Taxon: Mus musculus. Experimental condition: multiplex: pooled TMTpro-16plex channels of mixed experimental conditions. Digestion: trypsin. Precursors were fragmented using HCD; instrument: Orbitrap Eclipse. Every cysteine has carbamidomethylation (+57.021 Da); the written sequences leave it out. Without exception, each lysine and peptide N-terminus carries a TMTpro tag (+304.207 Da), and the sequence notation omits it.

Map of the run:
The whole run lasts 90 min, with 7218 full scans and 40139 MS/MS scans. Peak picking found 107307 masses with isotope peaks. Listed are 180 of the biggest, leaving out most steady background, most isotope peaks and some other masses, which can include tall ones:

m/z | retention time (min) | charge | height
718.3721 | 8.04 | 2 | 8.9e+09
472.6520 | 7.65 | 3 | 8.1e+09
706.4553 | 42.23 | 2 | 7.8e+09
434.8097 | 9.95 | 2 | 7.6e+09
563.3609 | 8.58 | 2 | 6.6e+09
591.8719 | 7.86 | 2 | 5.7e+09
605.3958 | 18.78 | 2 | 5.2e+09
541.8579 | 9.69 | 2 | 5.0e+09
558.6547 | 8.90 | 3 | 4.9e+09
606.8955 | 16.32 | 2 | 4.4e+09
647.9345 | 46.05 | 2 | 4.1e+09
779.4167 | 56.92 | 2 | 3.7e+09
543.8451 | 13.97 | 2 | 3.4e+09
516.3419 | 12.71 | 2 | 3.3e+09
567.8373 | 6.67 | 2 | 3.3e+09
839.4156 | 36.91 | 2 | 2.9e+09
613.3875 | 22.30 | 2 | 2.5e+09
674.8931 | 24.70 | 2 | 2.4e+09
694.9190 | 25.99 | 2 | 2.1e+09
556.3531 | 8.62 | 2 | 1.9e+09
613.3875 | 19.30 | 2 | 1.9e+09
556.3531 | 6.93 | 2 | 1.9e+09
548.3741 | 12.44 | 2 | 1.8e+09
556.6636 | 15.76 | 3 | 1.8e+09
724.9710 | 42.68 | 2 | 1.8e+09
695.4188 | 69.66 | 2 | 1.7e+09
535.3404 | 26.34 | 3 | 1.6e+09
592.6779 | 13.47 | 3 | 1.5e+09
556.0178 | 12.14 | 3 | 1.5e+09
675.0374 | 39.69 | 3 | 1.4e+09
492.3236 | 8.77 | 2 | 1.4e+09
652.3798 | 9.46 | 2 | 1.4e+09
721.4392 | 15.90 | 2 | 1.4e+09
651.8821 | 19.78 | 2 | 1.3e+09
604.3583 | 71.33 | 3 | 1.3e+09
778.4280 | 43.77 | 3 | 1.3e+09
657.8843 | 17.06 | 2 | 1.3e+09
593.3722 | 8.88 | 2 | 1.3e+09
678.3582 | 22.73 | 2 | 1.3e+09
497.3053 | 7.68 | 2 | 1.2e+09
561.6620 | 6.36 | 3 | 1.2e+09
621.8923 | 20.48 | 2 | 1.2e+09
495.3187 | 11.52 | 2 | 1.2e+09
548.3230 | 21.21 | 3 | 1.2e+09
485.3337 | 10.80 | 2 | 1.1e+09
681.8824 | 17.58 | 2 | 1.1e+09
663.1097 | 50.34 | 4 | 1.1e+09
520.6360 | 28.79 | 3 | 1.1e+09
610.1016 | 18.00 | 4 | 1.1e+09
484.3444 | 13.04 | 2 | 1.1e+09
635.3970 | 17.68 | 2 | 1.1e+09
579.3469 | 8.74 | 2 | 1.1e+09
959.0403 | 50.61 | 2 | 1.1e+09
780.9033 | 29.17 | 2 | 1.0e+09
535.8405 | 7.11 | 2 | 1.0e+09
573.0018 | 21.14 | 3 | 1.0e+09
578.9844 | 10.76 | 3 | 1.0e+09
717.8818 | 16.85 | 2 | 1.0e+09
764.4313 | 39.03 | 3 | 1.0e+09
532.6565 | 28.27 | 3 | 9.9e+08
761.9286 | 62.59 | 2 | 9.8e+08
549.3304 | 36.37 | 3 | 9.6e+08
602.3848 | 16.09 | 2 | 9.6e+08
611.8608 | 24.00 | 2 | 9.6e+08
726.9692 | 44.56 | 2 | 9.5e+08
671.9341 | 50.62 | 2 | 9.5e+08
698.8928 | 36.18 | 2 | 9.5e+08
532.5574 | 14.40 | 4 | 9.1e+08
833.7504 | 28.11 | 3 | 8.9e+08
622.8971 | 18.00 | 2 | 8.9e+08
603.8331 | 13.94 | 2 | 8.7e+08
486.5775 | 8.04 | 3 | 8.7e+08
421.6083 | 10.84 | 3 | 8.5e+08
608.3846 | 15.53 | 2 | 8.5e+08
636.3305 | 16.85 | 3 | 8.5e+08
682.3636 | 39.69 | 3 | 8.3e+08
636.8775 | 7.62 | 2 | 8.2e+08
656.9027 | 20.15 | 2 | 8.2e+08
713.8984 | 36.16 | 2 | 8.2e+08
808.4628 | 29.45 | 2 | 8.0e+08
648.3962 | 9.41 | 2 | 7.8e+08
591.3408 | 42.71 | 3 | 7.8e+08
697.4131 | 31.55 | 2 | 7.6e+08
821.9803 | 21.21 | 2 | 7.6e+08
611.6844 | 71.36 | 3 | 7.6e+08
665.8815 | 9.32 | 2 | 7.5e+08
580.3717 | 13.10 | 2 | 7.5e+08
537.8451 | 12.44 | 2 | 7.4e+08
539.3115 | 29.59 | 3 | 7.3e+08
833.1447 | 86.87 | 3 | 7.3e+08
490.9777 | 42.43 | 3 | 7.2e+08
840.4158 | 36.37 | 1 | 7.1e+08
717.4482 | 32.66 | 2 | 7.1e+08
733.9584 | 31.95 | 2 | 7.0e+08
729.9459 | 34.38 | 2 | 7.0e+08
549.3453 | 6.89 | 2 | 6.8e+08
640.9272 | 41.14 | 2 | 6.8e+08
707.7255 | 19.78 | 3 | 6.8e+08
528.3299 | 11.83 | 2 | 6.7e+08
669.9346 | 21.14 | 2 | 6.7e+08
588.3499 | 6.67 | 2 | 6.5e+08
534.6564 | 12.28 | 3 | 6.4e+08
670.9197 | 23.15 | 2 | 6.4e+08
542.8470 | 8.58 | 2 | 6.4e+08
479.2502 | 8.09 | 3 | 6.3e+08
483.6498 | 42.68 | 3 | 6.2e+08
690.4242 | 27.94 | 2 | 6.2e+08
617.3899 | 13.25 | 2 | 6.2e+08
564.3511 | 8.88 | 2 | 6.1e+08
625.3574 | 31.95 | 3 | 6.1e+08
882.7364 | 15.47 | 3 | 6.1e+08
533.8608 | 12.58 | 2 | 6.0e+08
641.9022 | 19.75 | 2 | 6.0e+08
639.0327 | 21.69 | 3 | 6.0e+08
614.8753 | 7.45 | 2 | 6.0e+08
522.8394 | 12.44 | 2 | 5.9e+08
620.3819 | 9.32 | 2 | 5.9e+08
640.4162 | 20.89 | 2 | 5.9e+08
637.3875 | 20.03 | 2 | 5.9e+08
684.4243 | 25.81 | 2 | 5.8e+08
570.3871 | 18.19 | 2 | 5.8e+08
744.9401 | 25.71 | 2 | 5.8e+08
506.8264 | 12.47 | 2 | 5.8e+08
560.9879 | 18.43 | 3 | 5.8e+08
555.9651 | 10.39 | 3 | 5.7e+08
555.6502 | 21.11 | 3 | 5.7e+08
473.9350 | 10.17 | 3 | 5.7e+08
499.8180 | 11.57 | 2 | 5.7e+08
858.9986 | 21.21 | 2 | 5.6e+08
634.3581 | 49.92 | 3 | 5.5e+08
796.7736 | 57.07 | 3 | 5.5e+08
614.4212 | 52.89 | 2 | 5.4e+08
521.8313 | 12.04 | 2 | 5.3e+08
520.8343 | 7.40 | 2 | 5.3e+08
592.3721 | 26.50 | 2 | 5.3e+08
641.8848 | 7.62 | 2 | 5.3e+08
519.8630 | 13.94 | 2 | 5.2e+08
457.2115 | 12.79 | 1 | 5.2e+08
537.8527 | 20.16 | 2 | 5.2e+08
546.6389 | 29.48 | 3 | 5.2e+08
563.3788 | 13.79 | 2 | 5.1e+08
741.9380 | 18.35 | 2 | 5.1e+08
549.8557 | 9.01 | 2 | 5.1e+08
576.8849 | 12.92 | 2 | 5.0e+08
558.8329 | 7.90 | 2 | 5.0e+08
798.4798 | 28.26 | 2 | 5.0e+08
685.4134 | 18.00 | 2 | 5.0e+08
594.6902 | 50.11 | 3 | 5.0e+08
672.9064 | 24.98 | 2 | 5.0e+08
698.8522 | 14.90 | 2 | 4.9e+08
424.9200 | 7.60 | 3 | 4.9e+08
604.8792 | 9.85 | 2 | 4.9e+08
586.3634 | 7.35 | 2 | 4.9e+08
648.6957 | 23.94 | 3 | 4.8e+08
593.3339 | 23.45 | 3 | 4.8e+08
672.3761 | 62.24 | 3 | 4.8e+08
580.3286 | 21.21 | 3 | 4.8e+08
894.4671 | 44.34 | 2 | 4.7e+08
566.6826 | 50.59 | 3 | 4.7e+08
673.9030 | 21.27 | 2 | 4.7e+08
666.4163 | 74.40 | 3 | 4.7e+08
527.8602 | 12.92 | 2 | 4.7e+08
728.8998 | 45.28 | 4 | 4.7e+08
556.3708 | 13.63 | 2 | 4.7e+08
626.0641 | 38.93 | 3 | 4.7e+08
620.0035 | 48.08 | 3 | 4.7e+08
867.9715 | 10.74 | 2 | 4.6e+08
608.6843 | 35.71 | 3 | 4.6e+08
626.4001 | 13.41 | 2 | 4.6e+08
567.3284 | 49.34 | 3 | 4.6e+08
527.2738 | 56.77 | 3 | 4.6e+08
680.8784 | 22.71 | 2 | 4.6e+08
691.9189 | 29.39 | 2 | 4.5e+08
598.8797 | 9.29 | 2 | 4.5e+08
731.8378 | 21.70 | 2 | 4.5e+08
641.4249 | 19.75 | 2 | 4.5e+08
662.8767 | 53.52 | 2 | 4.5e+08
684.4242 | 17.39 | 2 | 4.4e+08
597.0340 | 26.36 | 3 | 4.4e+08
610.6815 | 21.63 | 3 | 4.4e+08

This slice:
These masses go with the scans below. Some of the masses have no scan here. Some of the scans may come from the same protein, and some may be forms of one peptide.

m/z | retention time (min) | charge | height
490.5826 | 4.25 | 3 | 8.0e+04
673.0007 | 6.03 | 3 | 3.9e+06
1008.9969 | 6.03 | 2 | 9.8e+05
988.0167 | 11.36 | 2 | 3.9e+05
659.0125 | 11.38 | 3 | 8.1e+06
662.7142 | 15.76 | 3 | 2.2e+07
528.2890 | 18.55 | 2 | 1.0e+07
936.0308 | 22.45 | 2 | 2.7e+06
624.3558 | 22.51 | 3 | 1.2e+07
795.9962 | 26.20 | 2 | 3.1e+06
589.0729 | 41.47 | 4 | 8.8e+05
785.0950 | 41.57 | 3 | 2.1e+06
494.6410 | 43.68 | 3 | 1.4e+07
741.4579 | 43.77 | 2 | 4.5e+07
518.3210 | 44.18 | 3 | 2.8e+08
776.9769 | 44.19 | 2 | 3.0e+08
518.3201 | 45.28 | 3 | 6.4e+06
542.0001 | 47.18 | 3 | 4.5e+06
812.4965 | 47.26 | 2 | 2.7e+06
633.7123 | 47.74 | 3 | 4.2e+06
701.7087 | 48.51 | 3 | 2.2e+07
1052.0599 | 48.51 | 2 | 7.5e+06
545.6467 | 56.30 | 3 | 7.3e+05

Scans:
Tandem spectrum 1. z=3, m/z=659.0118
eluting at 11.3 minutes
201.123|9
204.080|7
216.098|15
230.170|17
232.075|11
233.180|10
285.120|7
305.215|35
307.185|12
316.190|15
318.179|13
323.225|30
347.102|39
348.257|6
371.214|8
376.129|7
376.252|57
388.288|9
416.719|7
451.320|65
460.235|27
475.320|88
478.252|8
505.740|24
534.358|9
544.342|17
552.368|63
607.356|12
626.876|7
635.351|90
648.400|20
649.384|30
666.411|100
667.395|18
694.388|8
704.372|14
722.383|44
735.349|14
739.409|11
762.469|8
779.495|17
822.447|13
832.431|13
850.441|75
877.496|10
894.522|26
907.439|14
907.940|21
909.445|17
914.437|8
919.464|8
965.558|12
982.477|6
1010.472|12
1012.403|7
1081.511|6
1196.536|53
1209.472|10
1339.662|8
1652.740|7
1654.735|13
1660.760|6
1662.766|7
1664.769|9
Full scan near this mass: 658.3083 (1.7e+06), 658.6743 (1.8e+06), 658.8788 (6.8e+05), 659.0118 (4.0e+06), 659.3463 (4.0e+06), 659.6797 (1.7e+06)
ID: AVCSQCADINTK, probability 0.99
Protein: RNA-binding protein Ro60 (RO60, O08848)
Assigned peaks: 204.080: internal CA-CO, 216.098: internal SQ, 232.075: internal CA, 305.215: intact tag, 347.102: internal CAD, 348.257: a1, 376.129: internal CSQ, 376.252: b1, 451.320: y1, 475.320: b2, 534.358: y2-H2O, 552.368: y2, 607.356: a3, 635.351: b3, 648.400: y3-H2O, 649.384: y3-NH3, 666.411: y3, 694.388: a4, 704.372: b4-H2O, 722.383: b4, 762.469: y4-NH3, 779.495: y4, 822.447: a5, 832.431: b5-H2O, 850.441: b5, 877.496: y5-NH3, 894.522: y5, 965.558: y6, 982.477: a6, 1010.472: b6, 1081.511: b7, 1196.536: b8

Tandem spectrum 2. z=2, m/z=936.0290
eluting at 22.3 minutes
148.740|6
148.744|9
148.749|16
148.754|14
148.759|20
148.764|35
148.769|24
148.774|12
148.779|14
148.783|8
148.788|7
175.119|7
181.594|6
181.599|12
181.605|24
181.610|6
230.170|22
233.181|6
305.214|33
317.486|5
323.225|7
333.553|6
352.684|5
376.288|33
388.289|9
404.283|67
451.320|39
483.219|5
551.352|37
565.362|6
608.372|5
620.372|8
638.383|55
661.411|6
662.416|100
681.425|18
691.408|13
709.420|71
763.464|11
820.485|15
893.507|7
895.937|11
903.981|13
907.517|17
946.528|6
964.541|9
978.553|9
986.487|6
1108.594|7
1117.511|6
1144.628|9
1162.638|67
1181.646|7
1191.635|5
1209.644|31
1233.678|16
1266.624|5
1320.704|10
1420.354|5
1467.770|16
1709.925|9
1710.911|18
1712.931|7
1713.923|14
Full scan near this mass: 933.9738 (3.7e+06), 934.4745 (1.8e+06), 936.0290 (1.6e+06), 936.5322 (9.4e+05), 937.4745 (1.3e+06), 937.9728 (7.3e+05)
ID: VFSAPSASGTPNK, probability 0.99
Protein: Caldesmon 1 (Cald1, E9QA16)
Assigned peaks: 305.214: intact tag, 376.288: a1, 404.283: b1, 451.320: y1, 551.352: b2, 565.362: y2, 620.372: b3-H2O, 638.383: b3, 662.416: y3, 681.425: a4, 691.408: b4-H2O, 709.420: b4, 763.464: y4, 820.485: y5, 893.507: b6, 907.517: y6, 946.528: b7-H2O, 964.541: b7, 978.553: y7, 1108.594: b9, 1144.628: y9-H2O, 1162.638: y9, 1181.646: a10, 1191.635: b10-H2O, 1209.644: b10, 1233.678: y10, 1320.704: y11, 1467.770: y12

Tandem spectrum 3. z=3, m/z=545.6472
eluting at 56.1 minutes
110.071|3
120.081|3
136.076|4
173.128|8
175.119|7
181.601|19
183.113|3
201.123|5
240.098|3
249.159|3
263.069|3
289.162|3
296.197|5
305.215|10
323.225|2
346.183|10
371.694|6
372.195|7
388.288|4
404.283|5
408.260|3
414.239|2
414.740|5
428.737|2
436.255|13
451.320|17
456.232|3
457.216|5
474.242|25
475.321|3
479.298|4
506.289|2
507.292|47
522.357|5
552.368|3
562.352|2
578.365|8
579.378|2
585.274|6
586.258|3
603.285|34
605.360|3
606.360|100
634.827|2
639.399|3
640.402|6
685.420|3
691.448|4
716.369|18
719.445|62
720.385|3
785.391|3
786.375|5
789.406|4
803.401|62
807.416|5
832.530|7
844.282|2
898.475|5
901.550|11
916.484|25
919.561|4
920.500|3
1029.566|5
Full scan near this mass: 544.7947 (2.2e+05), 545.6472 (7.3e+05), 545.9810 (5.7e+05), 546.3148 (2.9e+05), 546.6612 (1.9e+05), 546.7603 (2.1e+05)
ID: MAVILSLEQGNR, probability 0.99
Protein: TP53-binding protein 1 (Tp53bp1, P70399)
Assigned peaks: 173.128: internal LS-CO, 175.119: y1, 183.113: internal LS-H2O, 201.123: internal LS, 289.162: y2, 305.215: intact tag, 346.183: y3, 408.260: a1, 436.255: b1, 456.232: y4-H2O, 457.216: y4-NH3, 474.242: y4, 479.298: a2, 507.292: b2, 578.365: a3, 585.274: y5-H2O, 586.258: y5-NH3, 603.285: y5, 606.360: b3, 691.448: a4, 716.369: y6, 719.445: b4, 785.391: y7-H2O, 786.375: y7-NH3, 803.401: y7, 832.530: b5, 898.475: y8-H2O, 901.550: b6-H2O, 916.484: y8, 919.561: b6, 1029.566: y9

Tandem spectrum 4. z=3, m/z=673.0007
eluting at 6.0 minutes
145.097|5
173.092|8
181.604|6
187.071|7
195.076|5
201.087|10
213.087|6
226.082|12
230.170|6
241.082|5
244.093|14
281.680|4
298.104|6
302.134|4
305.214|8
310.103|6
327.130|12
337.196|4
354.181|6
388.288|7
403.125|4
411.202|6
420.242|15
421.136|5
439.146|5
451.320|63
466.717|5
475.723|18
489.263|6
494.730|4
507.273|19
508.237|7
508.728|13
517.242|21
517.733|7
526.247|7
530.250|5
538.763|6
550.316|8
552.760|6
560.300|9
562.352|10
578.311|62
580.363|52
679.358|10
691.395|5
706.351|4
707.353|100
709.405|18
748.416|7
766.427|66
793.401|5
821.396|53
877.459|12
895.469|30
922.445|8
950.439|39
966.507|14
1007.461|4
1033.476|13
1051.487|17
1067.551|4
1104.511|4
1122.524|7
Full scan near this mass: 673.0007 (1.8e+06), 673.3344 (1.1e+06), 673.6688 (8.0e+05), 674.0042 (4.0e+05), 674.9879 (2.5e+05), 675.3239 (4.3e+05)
ID: DSAENETAEGEEK, probability 0.99
Protein: Caldesmon 1 (Cald1, E9QA16)
Assigned peaks: 145.097: internal TA-CO, 173.092: internal TA, 187.071: internal EG, 201.087: internal AE, 226.082: internal EN-H2O, 244.093: internal EN, 281.680: y2-H2O²⁺, 302.134: internal ETA, 305.214: intact tag, 420.242: b1, 451.320: y1, 489.263: b2-H2O, 507.273: b2, 550.316: a3, 560.300: b3-H2O, 562.352: y2-H2O, 578.311: b3, 580.363: y2, 679.358: a4, 691.395: y3-H2O, 707.353: b4, 709.405: y3, 748.416: y4-H2O, 766.427: y4, 793.401: a5, 821.396: b5, 877.459: y5-H2O, 895.469: y5, 922.445: a6, 950.439: b6, 966.507: y6, 1033.476: b7-H2O, 1051.487: b7, 1067.551: y7, 1104.511: b8-H2O, 1122.524: b8

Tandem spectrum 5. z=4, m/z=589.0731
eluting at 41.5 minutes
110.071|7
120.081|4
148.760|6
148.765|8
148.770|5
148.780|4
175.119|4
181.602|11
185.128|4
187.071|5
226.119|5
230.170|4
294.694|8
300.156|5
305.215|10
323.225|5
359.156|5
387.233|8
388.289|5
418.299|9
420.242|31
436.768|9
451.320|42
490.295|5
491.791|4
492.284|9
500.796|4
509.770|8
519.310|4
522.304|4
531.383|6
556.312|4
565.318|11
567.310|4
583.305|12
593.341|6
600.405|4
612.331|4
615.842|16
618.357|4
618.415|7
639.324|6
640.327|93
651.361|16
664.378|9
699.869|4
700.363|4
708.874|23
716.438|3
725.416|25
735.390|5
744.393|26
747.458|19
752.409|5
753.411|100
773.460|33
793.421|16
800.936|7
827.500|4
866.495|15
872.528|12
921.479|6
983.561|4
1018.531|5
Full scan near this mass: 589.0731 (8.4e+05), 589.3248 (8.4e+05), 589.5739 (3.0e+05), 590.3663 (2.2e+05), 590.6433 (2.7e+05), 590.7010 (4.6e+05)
ID: N(+0.98)YGILADATEQVGQHK, probability 0.99
Protein: Apoptosis inhibitor 5 (Api5, O35841)
Assigned peaks: 110.071: immonium H, 185.128: internal LA, 187.071: internal AD, 294.694: y2²⁺, 300.156: internal LAD, 305.215: intact tag, 359.156: internal TEQ, 387.233: y4²⁺, 420.242: b1, 436.768: y5²⁺, 451.320: y1, 492.284: y6-NH3²⁺, 500.796: y6²⁺, 556.312: y7-H2O²⁺, 565.318: y7²⁺, 583.305: b2, 612.331: a3, 615.842: y8²⁺, 640.327: b3, 651.361: y9²⁺, 699.869: y10-H2O²⁺, 700.363: y10-NH3²⁺, 708.874: y10²⁺, 716.438: y3, 725.416: a4, 744.393: y11²⁺, 753.411: b4, 773.460: y4, 800.936: y12²⁺, 866.495: b5, 872.528: y5, 983.561: y6-NH3

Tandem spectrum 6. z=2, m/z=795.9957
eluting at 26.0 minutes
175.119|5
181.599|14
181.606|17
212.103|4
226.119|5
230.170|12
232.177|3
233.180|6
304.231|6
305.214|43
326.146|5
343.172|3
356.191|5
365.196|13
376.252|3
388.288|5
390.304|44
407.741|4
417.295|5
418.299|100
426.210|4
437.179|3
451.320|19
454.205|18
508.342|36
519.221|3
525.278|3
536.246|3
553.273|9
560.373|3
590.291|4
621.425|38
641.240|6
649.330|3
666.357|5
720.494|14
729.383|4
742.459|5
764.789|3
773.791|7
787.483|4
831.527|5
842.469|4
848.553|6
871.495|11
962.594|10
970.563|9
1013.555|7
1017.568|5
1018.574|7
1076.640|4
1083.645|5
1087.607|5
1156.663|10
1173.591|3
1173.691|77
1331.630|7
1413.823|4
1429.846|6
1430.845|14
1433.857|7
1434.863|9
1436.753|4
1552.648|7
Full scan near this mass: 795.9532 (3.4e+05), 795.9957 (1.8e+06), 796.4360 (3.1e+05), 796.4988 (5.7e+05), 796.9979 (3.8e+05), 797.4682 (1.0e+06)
ID: IPNNQVLGK, probability 0.99
Protein: Endothelial differentiation-related factor 1 (Edf1, Q9JMG1)
Assigned peaks: 212.103: internal PN, 305.214: intact tag, 326.146: internal PNN, 390.304: a1, 418.299: b1, 451.320: y1, 454.205: internal PNNQ, 508.342: y2, 553.273: internal PNNQV, 621.425: y3, 666.357: internal PNNQVL, 720.494: y4, 787.483: precursor-NH3²⁺, 831.527: y5-NH3, 848.553: y5, 871.495: b5, 962.594: y6, 970.563: b6, 1076.640: y7, 1083.645: b7, 1156.663: y8-NH3, 1173.691: y8

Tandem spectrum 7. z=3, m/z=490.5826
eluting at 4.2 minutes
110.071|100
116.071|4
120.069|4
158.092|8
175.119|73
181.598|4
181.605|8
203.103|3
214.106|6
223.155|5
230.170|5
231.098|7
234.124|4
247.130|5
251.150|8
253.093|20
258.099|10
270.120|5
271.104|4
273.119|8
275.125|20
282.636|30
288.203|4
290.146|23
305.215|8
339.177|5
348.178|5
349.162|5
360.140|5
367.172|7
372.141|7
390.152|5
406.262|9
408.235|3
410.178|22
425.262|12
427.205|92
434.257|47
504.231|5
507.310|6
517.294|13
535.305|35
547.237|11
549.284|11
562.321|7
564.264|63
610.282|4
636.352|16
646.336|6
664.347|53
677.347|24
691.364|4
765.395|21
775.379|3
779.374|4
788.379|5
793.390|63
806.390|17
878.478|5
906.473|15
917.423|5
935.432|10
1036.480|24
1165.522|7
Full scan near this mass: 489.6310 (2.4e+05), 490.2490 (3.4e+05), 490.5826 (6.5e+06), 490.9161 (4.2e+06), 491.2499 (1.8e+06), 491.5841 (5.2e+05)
ID: ETEELHHDR, probability 0.99
Protein: Endothelial differentiation-related factor 1 (Edf1, Q9JMG1)
Assigned peaks: 110.071: immonium H, 158.092: y1-NH3, 175.119: y1, 203.103: internal TE-CO, 214.106: y3²⁺, 223.155: internal LH-CO, 231.098: internal TE, 247.130: internal HH-CO, 251.150: internal LH, 253.093: internal HD, 273.119: y2-NH3, 275.125: internal HH, 282.636: y4²⁺, 290.146: y2, 305.215: intact tag, 339.177: y5²⁺, 360.140: internal TEE, 390.152: internal HHD, 406.262: a1, 410.178: y3-NH3, 427.205: y3, 434.257: b1, 507.310: a2, 517.294: b2-H2O, 535.305: b2, 547.237: y4-NH3, 564.264: y4, 636.352: a3, 646.336: b3-H2O, 664.347: b3, 677.347: y5, 765.395: a4, 775.379: b4-H2O, 788.379: y6-H2O, 793.390: b4, 806.390: y6, 878.478: a5, 906.473: b5, 917.423: y7-H2O, 935.432: y7, 1036.480: y8

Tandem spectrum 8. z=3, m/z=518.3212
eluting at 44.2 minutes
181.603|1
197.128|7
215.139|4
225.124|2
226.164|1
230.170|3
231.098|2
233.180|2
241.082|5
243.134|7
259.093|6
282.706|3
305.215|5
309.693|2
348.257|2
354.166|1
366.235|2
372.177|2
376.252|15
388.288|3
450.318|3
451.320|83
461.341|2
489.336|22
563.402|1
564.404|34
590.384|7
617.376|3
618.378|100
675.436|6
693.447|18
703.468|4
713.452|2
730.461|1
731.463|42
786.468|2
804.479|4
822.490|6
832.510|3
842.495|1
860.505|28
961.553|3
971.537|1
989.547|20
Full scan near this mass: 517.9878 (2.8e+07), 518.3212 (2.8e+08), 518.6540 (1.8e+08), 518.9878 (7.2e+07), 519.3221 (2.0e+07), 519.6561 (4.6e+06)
ID: ALELEELK, probability 0.99
Protein: Caldesmon 1 (Cald1, E9QA16)
Assigned peaks: 215.139: internal LE-CO, 225.124: internal LE-H2O, 226.164: y1²⁺, 231.098: internal EE-CO, 241.082: internal EE-H2O, 243.134: internal LE, 259.093: internal EE, 282.706: y2²⁺, 305.215: intact tag, 348.257: a1, 354.166: internal ELE-H2O, 372.177: internal ELE, 376.252: b1, 451.320: y1, 461.341: a2, 489.336: b2, 564.404: y2, 590.384: a3, 618.378: b3, 675.436: y3-H2O, 693.447: y3, 703.468: a4, 713.452: b4-H2O, 731.463: b4, 804.479: y4-H2O, 822.490: y4, 832.510: a5, 842.495: b5-H2O, 860.505: b5, 961.553: a6, 971.537: b6-H2O, 989.547: b6

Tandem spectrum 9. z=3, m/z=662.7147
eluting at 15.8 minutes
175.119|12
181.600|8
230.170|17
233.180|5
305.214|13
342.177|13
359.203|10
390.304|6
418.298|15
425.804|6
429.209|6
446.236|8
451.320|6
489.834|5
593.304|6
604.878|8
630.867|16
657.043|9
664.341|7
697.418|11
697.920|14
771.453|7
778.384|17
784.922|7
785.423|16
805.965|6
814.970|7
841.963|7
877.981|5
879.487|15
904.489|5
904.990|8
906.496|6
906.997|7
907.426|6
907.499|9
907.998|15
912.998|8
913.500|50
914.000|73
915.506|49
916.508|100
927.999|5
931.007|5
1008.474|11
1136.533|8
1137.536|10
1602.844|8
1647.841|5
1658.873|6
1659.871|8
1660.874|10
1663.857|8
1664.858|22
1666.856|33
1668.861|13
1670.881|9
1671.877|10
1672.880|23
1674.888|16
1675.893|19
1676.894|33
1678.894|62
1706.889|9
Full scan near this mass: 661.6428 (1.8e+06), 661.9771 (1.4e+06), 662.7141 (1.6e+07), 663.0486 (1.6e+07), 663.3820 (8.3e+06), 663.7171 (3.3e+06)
ID: LKQTENAFSPSR, probability 0.99
Protein: Caldesmon 1 (Cald1, E9QA16)
Assigned peaks: 175.119: y1, 305.214: intact tag, 342.177: y3-NH3, 359.203: y3, 390.304: a1, 418.298: b1, 425.804: b2²⁺, 429.209: y4-NH3, 446.236: y4, 489.834: b3²⁺, 593.304: y5, 604.878: b5²⁺, 657.043: precursor-NH3³⁺, 664.341: y6, 697.418: b7²⁺, 697.920: b7²⁺ isotope, 778.384: y7, 784.922: y11²⁺, 907.426: y8, 1008.474: y9, 1136.533: y10, 1137.536: y10 isotope

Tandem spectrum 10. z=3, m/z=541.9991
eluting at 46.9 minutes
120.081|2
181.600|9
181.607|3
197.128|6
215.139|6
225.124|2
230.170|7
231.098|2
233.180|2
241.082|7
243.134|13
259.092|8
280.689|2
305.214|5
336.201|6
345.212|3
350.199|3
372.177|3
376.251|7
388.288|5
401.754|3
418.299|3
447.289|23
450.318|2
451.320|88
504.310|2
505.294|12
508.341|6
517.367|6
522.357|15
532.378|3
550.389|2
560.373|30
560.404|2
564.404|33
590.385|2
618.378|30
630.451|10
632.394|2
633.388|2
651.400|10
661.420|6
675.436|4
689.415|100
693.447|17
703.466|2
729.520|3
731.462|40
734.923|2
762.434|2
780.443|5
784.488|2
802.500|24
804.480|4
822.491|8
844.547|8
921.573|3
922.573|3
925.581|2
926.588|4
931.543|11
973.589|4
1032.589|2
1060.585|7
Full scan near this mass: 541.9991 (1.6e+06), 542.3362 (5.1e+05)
Relative to scan 8, the neutral mass is about 71.03 Da heavier. The peaks in common include that scan's b1, y1, y2, y3 and y4. Shifted by that mass: scan 8's b2 to 560.373 (b3 here), b3 to 689.415 (b4 here), b4 to 802.500 (b5 here), b5 to 931.543 (b6 here), b6 to 1060.585 (b7 here).
ID: AALELEELK, probability 0.99
Protein: Caldesmon 1 (Cald1, E9QA16)
Assigned peaks: 215.139: internal LE-CO, 225.124: internal LE-H2O, 231.098: internal EE-CO, 241.082: internal EE-H2O, 243.134: internal LE, 259.092: internal EE, 305.214: intact tag, 372.177: internal ELE, 376.251: b1, 447.289: b2, 451.320: y1, 532.378: a3, 560.373: b3, 564.404: y2, 661.420: a4, 675.436: y3-H2O, 689.415: b4, 693.447: y3, 784.488: b5-H2O, 802.500: b5, 804.480: y4-H2O, 822.491: y4, 931.543: b6, 1032.589: a7, 1060.585: b7

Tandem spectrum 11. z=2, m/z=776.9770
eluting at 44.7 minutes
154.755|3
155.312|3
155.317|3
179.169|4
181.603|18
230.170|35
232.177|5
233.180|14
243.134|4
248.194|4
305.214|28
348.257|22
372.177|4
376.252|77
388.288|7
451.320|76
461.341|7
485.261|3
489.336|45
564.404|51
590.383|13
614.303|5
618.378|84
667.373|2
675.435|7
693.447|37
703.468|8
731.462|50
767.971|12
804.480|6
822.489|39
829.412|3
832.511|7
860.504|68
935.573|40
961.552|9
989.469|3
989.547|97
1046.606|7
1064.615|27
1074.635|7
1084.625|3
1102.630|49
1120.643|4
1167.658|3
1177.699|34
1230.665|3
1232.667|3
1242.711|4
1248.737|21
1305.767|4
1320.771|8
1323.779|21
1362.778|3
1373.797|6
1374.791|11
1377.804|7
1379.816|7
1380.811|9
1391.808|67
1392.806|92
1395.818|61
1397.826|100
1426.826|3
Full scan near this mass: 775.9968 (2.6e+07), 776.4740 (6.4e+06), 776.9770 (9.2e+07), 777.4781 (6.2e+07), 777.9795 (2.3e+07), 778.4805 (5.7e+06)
Same neutral mass as scan 8, in a different charge state and at about the same time. The peaks in common include that scan's b3, b4, b5, b6, y1, y2, y3 and y4.
ID: ALELEELK, probability 0.99
Protein: Caldesmon 1 (Cald1, E9QA16)
Assigned peaks: 243.134: internal LE, 305.214: intact tag, 348.257: a1, 372.177: internal ELE, 376.252: b1, 451.320: y1, 461.341: a2, 485.261: internal LELE, 489.336: b2, 564.404: y2, 590.383: a3, 618.378: b3, 675.435: y3-H2O, 693.447: y3, 703.468: a4, 731.462: b4, 767.971: precursor-H2O²⁺, 804.480: y4-H2O, 822.489: y4, 832.511: a5, 860.504: b5, 935.573: y5, 961.552: a6, 989.547: b6, 1046.606: y6-H2O, 1064.615: y6, 1074.635: a7, 1084.625: b7-H2O, 1102.630: b7, 1177.699: y7

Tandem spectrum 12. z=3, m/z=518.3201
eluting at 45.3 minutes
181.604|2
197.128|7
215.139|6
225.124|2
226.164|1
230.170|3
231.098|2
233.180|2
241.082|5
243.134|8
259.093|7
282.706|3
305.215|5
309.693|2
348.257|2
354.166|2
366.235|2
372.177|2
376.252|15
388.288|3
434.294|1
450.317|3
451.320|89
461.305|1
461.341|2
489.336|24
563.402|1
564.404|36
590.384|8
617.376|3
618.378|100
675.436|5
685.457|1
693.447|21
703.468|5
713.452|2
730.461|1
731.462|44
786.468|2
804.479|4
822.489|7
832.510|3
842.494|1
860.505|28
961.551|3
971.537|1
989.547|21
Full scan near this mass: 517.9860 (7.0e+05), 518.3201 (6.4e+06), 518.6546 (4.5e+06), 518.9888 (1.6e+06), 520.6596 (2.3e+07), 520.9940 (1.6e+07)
Same neutral mass as scan 11, in a different charge state. Recurring here: that scan's b3, b4, b5, b6, y1, y2, y3 and y4.
ID: ALELEELK, probability 0.99
Protein: Caldesmon 1 (Cald1, E9QA16)
Assigned peaks: 215.139: internal LE-CO, 225.124: internal LE-H2O, 226.164: y1²⁺, 231.098: internal EE-CO, 241.082: internal EE-H2O, 243.134: internal LE, 259.093: internal EE, 282.706: y2²⁺, 305.215: intact tag, 348.257: a1, 354.166: internal ELE-H2O, 372.177: internal ELE, 376.252: b1, 434.294: y1-NH3, 451.320: y1, 461.341: a2, 489.336: b2, 564.404: y2, 590.384: a3, 618.378: b3, 675.436: y3-H2O, 693.447: y3, 703.468: a4, 713.452: b4-H2O, 731.462: b4, 804.479: y4-H2O, 822.489: y4, 832.510: a5, 842.494: b5-H2O, 860.505: b5, 961.551: a6, 971.537: b6-H2O, 989.547: b6

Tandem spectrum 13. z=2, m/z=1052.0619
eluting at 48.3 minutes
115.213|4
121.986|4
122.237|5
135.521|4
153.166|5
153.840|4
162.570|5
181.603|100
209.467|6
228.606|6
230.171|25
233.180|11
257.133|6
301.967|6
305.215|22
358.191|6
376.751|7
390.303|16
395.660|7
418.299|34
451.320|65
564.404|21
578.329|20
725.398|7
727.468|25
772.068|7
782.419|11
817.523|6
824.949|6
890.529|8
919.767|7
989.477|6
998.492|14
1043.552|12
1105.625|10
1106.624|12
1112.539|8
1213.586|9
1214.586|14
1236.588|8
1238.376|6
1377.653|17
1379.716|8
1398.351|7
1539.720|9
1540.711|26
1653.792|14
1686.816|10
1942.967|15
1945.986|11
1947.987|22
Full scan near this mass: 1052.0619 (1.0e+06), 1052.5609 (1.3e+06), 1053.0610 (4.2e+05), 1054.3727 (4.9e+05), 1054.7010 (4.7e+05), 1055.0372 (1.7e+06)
ID: LCFGSEGGTYYIK, probability 0.99
Protein: RNA-binding protein Ro60 (RO60, O08848)
Assigned peaks: 305.215: intact tag, 390.303: a1, 418.299: b1, 451.320: y1, 564.404: y2, 578.329: b2, 725.398: b3, 727.468: y3, 782.419: b4, 890.529: y4, 998.492: b6, 1043.552: precursor-NH3²⁺, 1105.625: y7, 1106.624: y7 isotope, 1112.539: b8, 1213.586: b9, 1539.720: b11

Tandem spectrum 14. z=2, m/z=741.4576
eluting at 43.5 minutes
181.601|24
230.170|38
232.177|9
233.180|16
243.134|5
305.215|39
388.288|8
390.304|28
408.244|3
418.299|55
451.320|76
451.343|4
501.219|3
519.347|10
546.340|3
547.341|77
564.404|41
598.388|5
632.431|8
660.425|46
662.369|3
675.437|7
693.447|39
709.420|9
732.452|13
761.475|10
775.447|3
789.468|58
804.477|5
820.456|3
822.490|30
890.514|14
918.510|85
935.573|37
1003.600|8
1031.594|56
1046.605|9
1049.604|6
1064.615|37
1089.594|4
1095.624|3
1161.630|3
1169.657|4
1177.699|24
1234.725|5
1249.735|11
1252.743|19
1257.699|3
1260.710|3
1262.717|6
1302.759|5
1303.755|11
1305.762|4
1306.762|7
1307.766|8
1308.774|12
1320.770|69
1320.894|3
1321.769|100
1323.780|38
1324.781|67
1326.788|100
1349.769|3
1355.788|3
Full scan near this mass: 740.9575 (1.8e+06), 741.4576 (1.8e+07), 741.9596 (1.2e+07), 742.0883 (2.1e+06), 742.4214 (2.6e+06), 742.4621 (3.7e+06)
Against scan 12, the neutral mass is about 71.04 Da lighter. Recurring here: scan 12's y1, y2, y3 and y4. Moved by the same mass: scan 12's b2 to 418.299 (b1 here), b3 to 547.341 (b2 here), b4 to 660.425 (b3 here), b5 to 789.468 (b4 here), b6 to 918.510 (b5 here).
ID: LELEELK, probability 0.99
Protein: Caldesmon 1 (Cald1, E9QA16) (or a close relative)
Assigned peaks: 243.134: internal EL, 305.215: intact tag, 390.304: a1, 418.299: b1, 451.320: y1, 501.219: internal ELEE, 519.347: a2, 547.341: b2, 564.404: y2, 632.431: a3, 660.425: b3, 675.437: y3-H2O, 693.447: y3, 732.452: precursor-H2O²⁺, 761.475: a4, 789.468: b4, 804.477: y4-H2O, 822.490: y4, 890.514: a5, 918.510: b5, 935.573: y5, 1003.600: a6, 1031.594: b6, 1046.605: y6-H2O, 1064.615: y6

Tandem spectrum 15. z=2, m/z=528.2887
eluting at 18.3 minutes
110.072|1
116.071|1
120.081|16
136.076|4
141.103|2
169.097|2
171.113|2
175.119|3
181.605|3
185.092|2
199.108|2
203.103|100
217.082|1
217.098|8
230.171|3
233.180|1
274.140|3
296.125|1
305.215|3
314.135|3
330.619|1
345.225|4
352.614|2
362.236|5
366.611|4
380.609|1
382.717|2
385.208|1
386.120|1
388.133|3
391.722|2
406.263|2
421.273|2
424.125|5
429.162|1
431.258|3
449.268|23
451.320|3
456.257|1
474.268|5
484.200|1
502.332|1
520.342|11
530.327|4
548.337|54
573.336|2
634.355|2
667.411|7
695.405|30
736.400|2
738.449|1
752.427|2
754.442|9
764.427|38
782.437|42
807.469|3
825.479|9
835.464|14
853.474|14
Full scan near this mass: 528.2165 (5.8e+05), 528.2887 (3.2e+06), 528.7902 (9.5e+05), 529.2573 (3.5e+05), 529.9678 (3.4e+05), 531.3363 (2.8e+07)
ID: GSVFSAPS, probability 0.99
Protein: Caldesmon 1 (Cald1, E9QA16)
Assigned peaks: 120.081: immonium F, 141.103: internal AP-CO, 169.097: internal AP, 185.092: y2-H2O, 203.103: y2, 274.140: y3, 305.215: intact tag, 362.236: b1, 421.273: a2, 431.258: b2-H2O, 449.268: b2, 520.342: a3, 530.327: b3-H2O, 548.337: b3, 667.411: a4, 695.405: b4, 754.442: a5, 764.427: b5-H2O, 782.437: b5, 825.479: a6, 835.464: b6-H2O, 853.474: b6

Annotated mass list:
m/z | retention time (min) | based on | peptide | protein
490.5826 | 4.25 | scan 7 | ETEELHHDR | Edf1
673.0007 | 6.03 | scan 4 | DSAENETAEGEEK | Cald1
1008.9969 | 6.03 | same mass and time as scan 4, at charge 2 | DSAENETAEGEEK | Cald1
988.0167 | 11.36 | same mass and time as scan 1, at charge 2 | AVCSQCADINTK | RO60
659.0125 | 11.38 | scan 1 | AVCSQCADINTK | RO60
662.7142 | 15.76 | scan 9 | LKQTENAFSPSR | Cald1
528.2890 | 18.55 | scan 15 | GSVFSAPS | Cald1
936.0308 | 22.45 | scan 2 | VFSAPSASGTPNK | Cald1
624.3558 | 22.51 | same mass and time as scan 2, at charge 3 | VFSAPSASGTPNK | Cald1
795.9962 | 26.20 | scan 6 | IPNNQVLGK | Edf1
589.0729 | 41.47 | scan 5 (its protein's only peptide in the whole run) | N(+0.98)YGILADATEQVGQHK | Api5 (rests on one peptide)
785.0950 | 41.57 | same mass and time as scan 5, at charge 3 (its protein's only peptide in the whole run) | N(+0.98)YGILADATEQVGQHK | Api5 (rests on one peptide)
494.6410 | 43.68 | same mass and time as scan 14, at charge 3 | LELEELK | Cald1 (or a close relative)
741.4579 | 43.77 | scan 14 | LELEELK | Cald1 (or a close relative)
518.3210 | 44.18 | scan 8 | ALELEELK | Cald1
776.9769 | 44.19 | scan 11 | ALELEELK | Cald1
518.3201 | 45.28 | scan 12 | ALELEELK | Cald1
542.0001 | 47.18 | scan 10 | AALELEELK | Cald1
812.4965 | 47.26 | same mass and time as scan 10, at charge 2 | AALELEELK | Cald1
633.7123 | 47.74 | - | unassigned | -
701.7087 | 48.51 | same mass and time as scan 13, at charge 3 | LCFGSEGGTYYIK | RO60
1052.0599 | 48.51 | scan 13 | LCFGSEGGTYYIK | RO60
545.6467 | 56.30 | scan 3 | MAVILSLEQGNR | Tp53bp1

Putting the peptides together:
- Scans 1 and 13: 2 peptides of RNA-binding protein Ro60 (RO60, O08848). These scans cover residues 37-49 and 97-108 of its 538 residues.
- Scans 2, 4, 8, 9, 10, 11, 12, 14 and 15: 7 peptides of Caldesmon 1 (Cald1, E9QA16). These scans cover residues 140-152, 246-257, 305-313 and 462-476 of its 536 residues. 1 of the peptides could also come from a close relative.
- Scans 6 and 7: 2 peptides of Endothelial differentiation-related factor 1 (Edf1, Q9JMG1). These scans cover residues 64-72 and 115-123 of its 148 residues.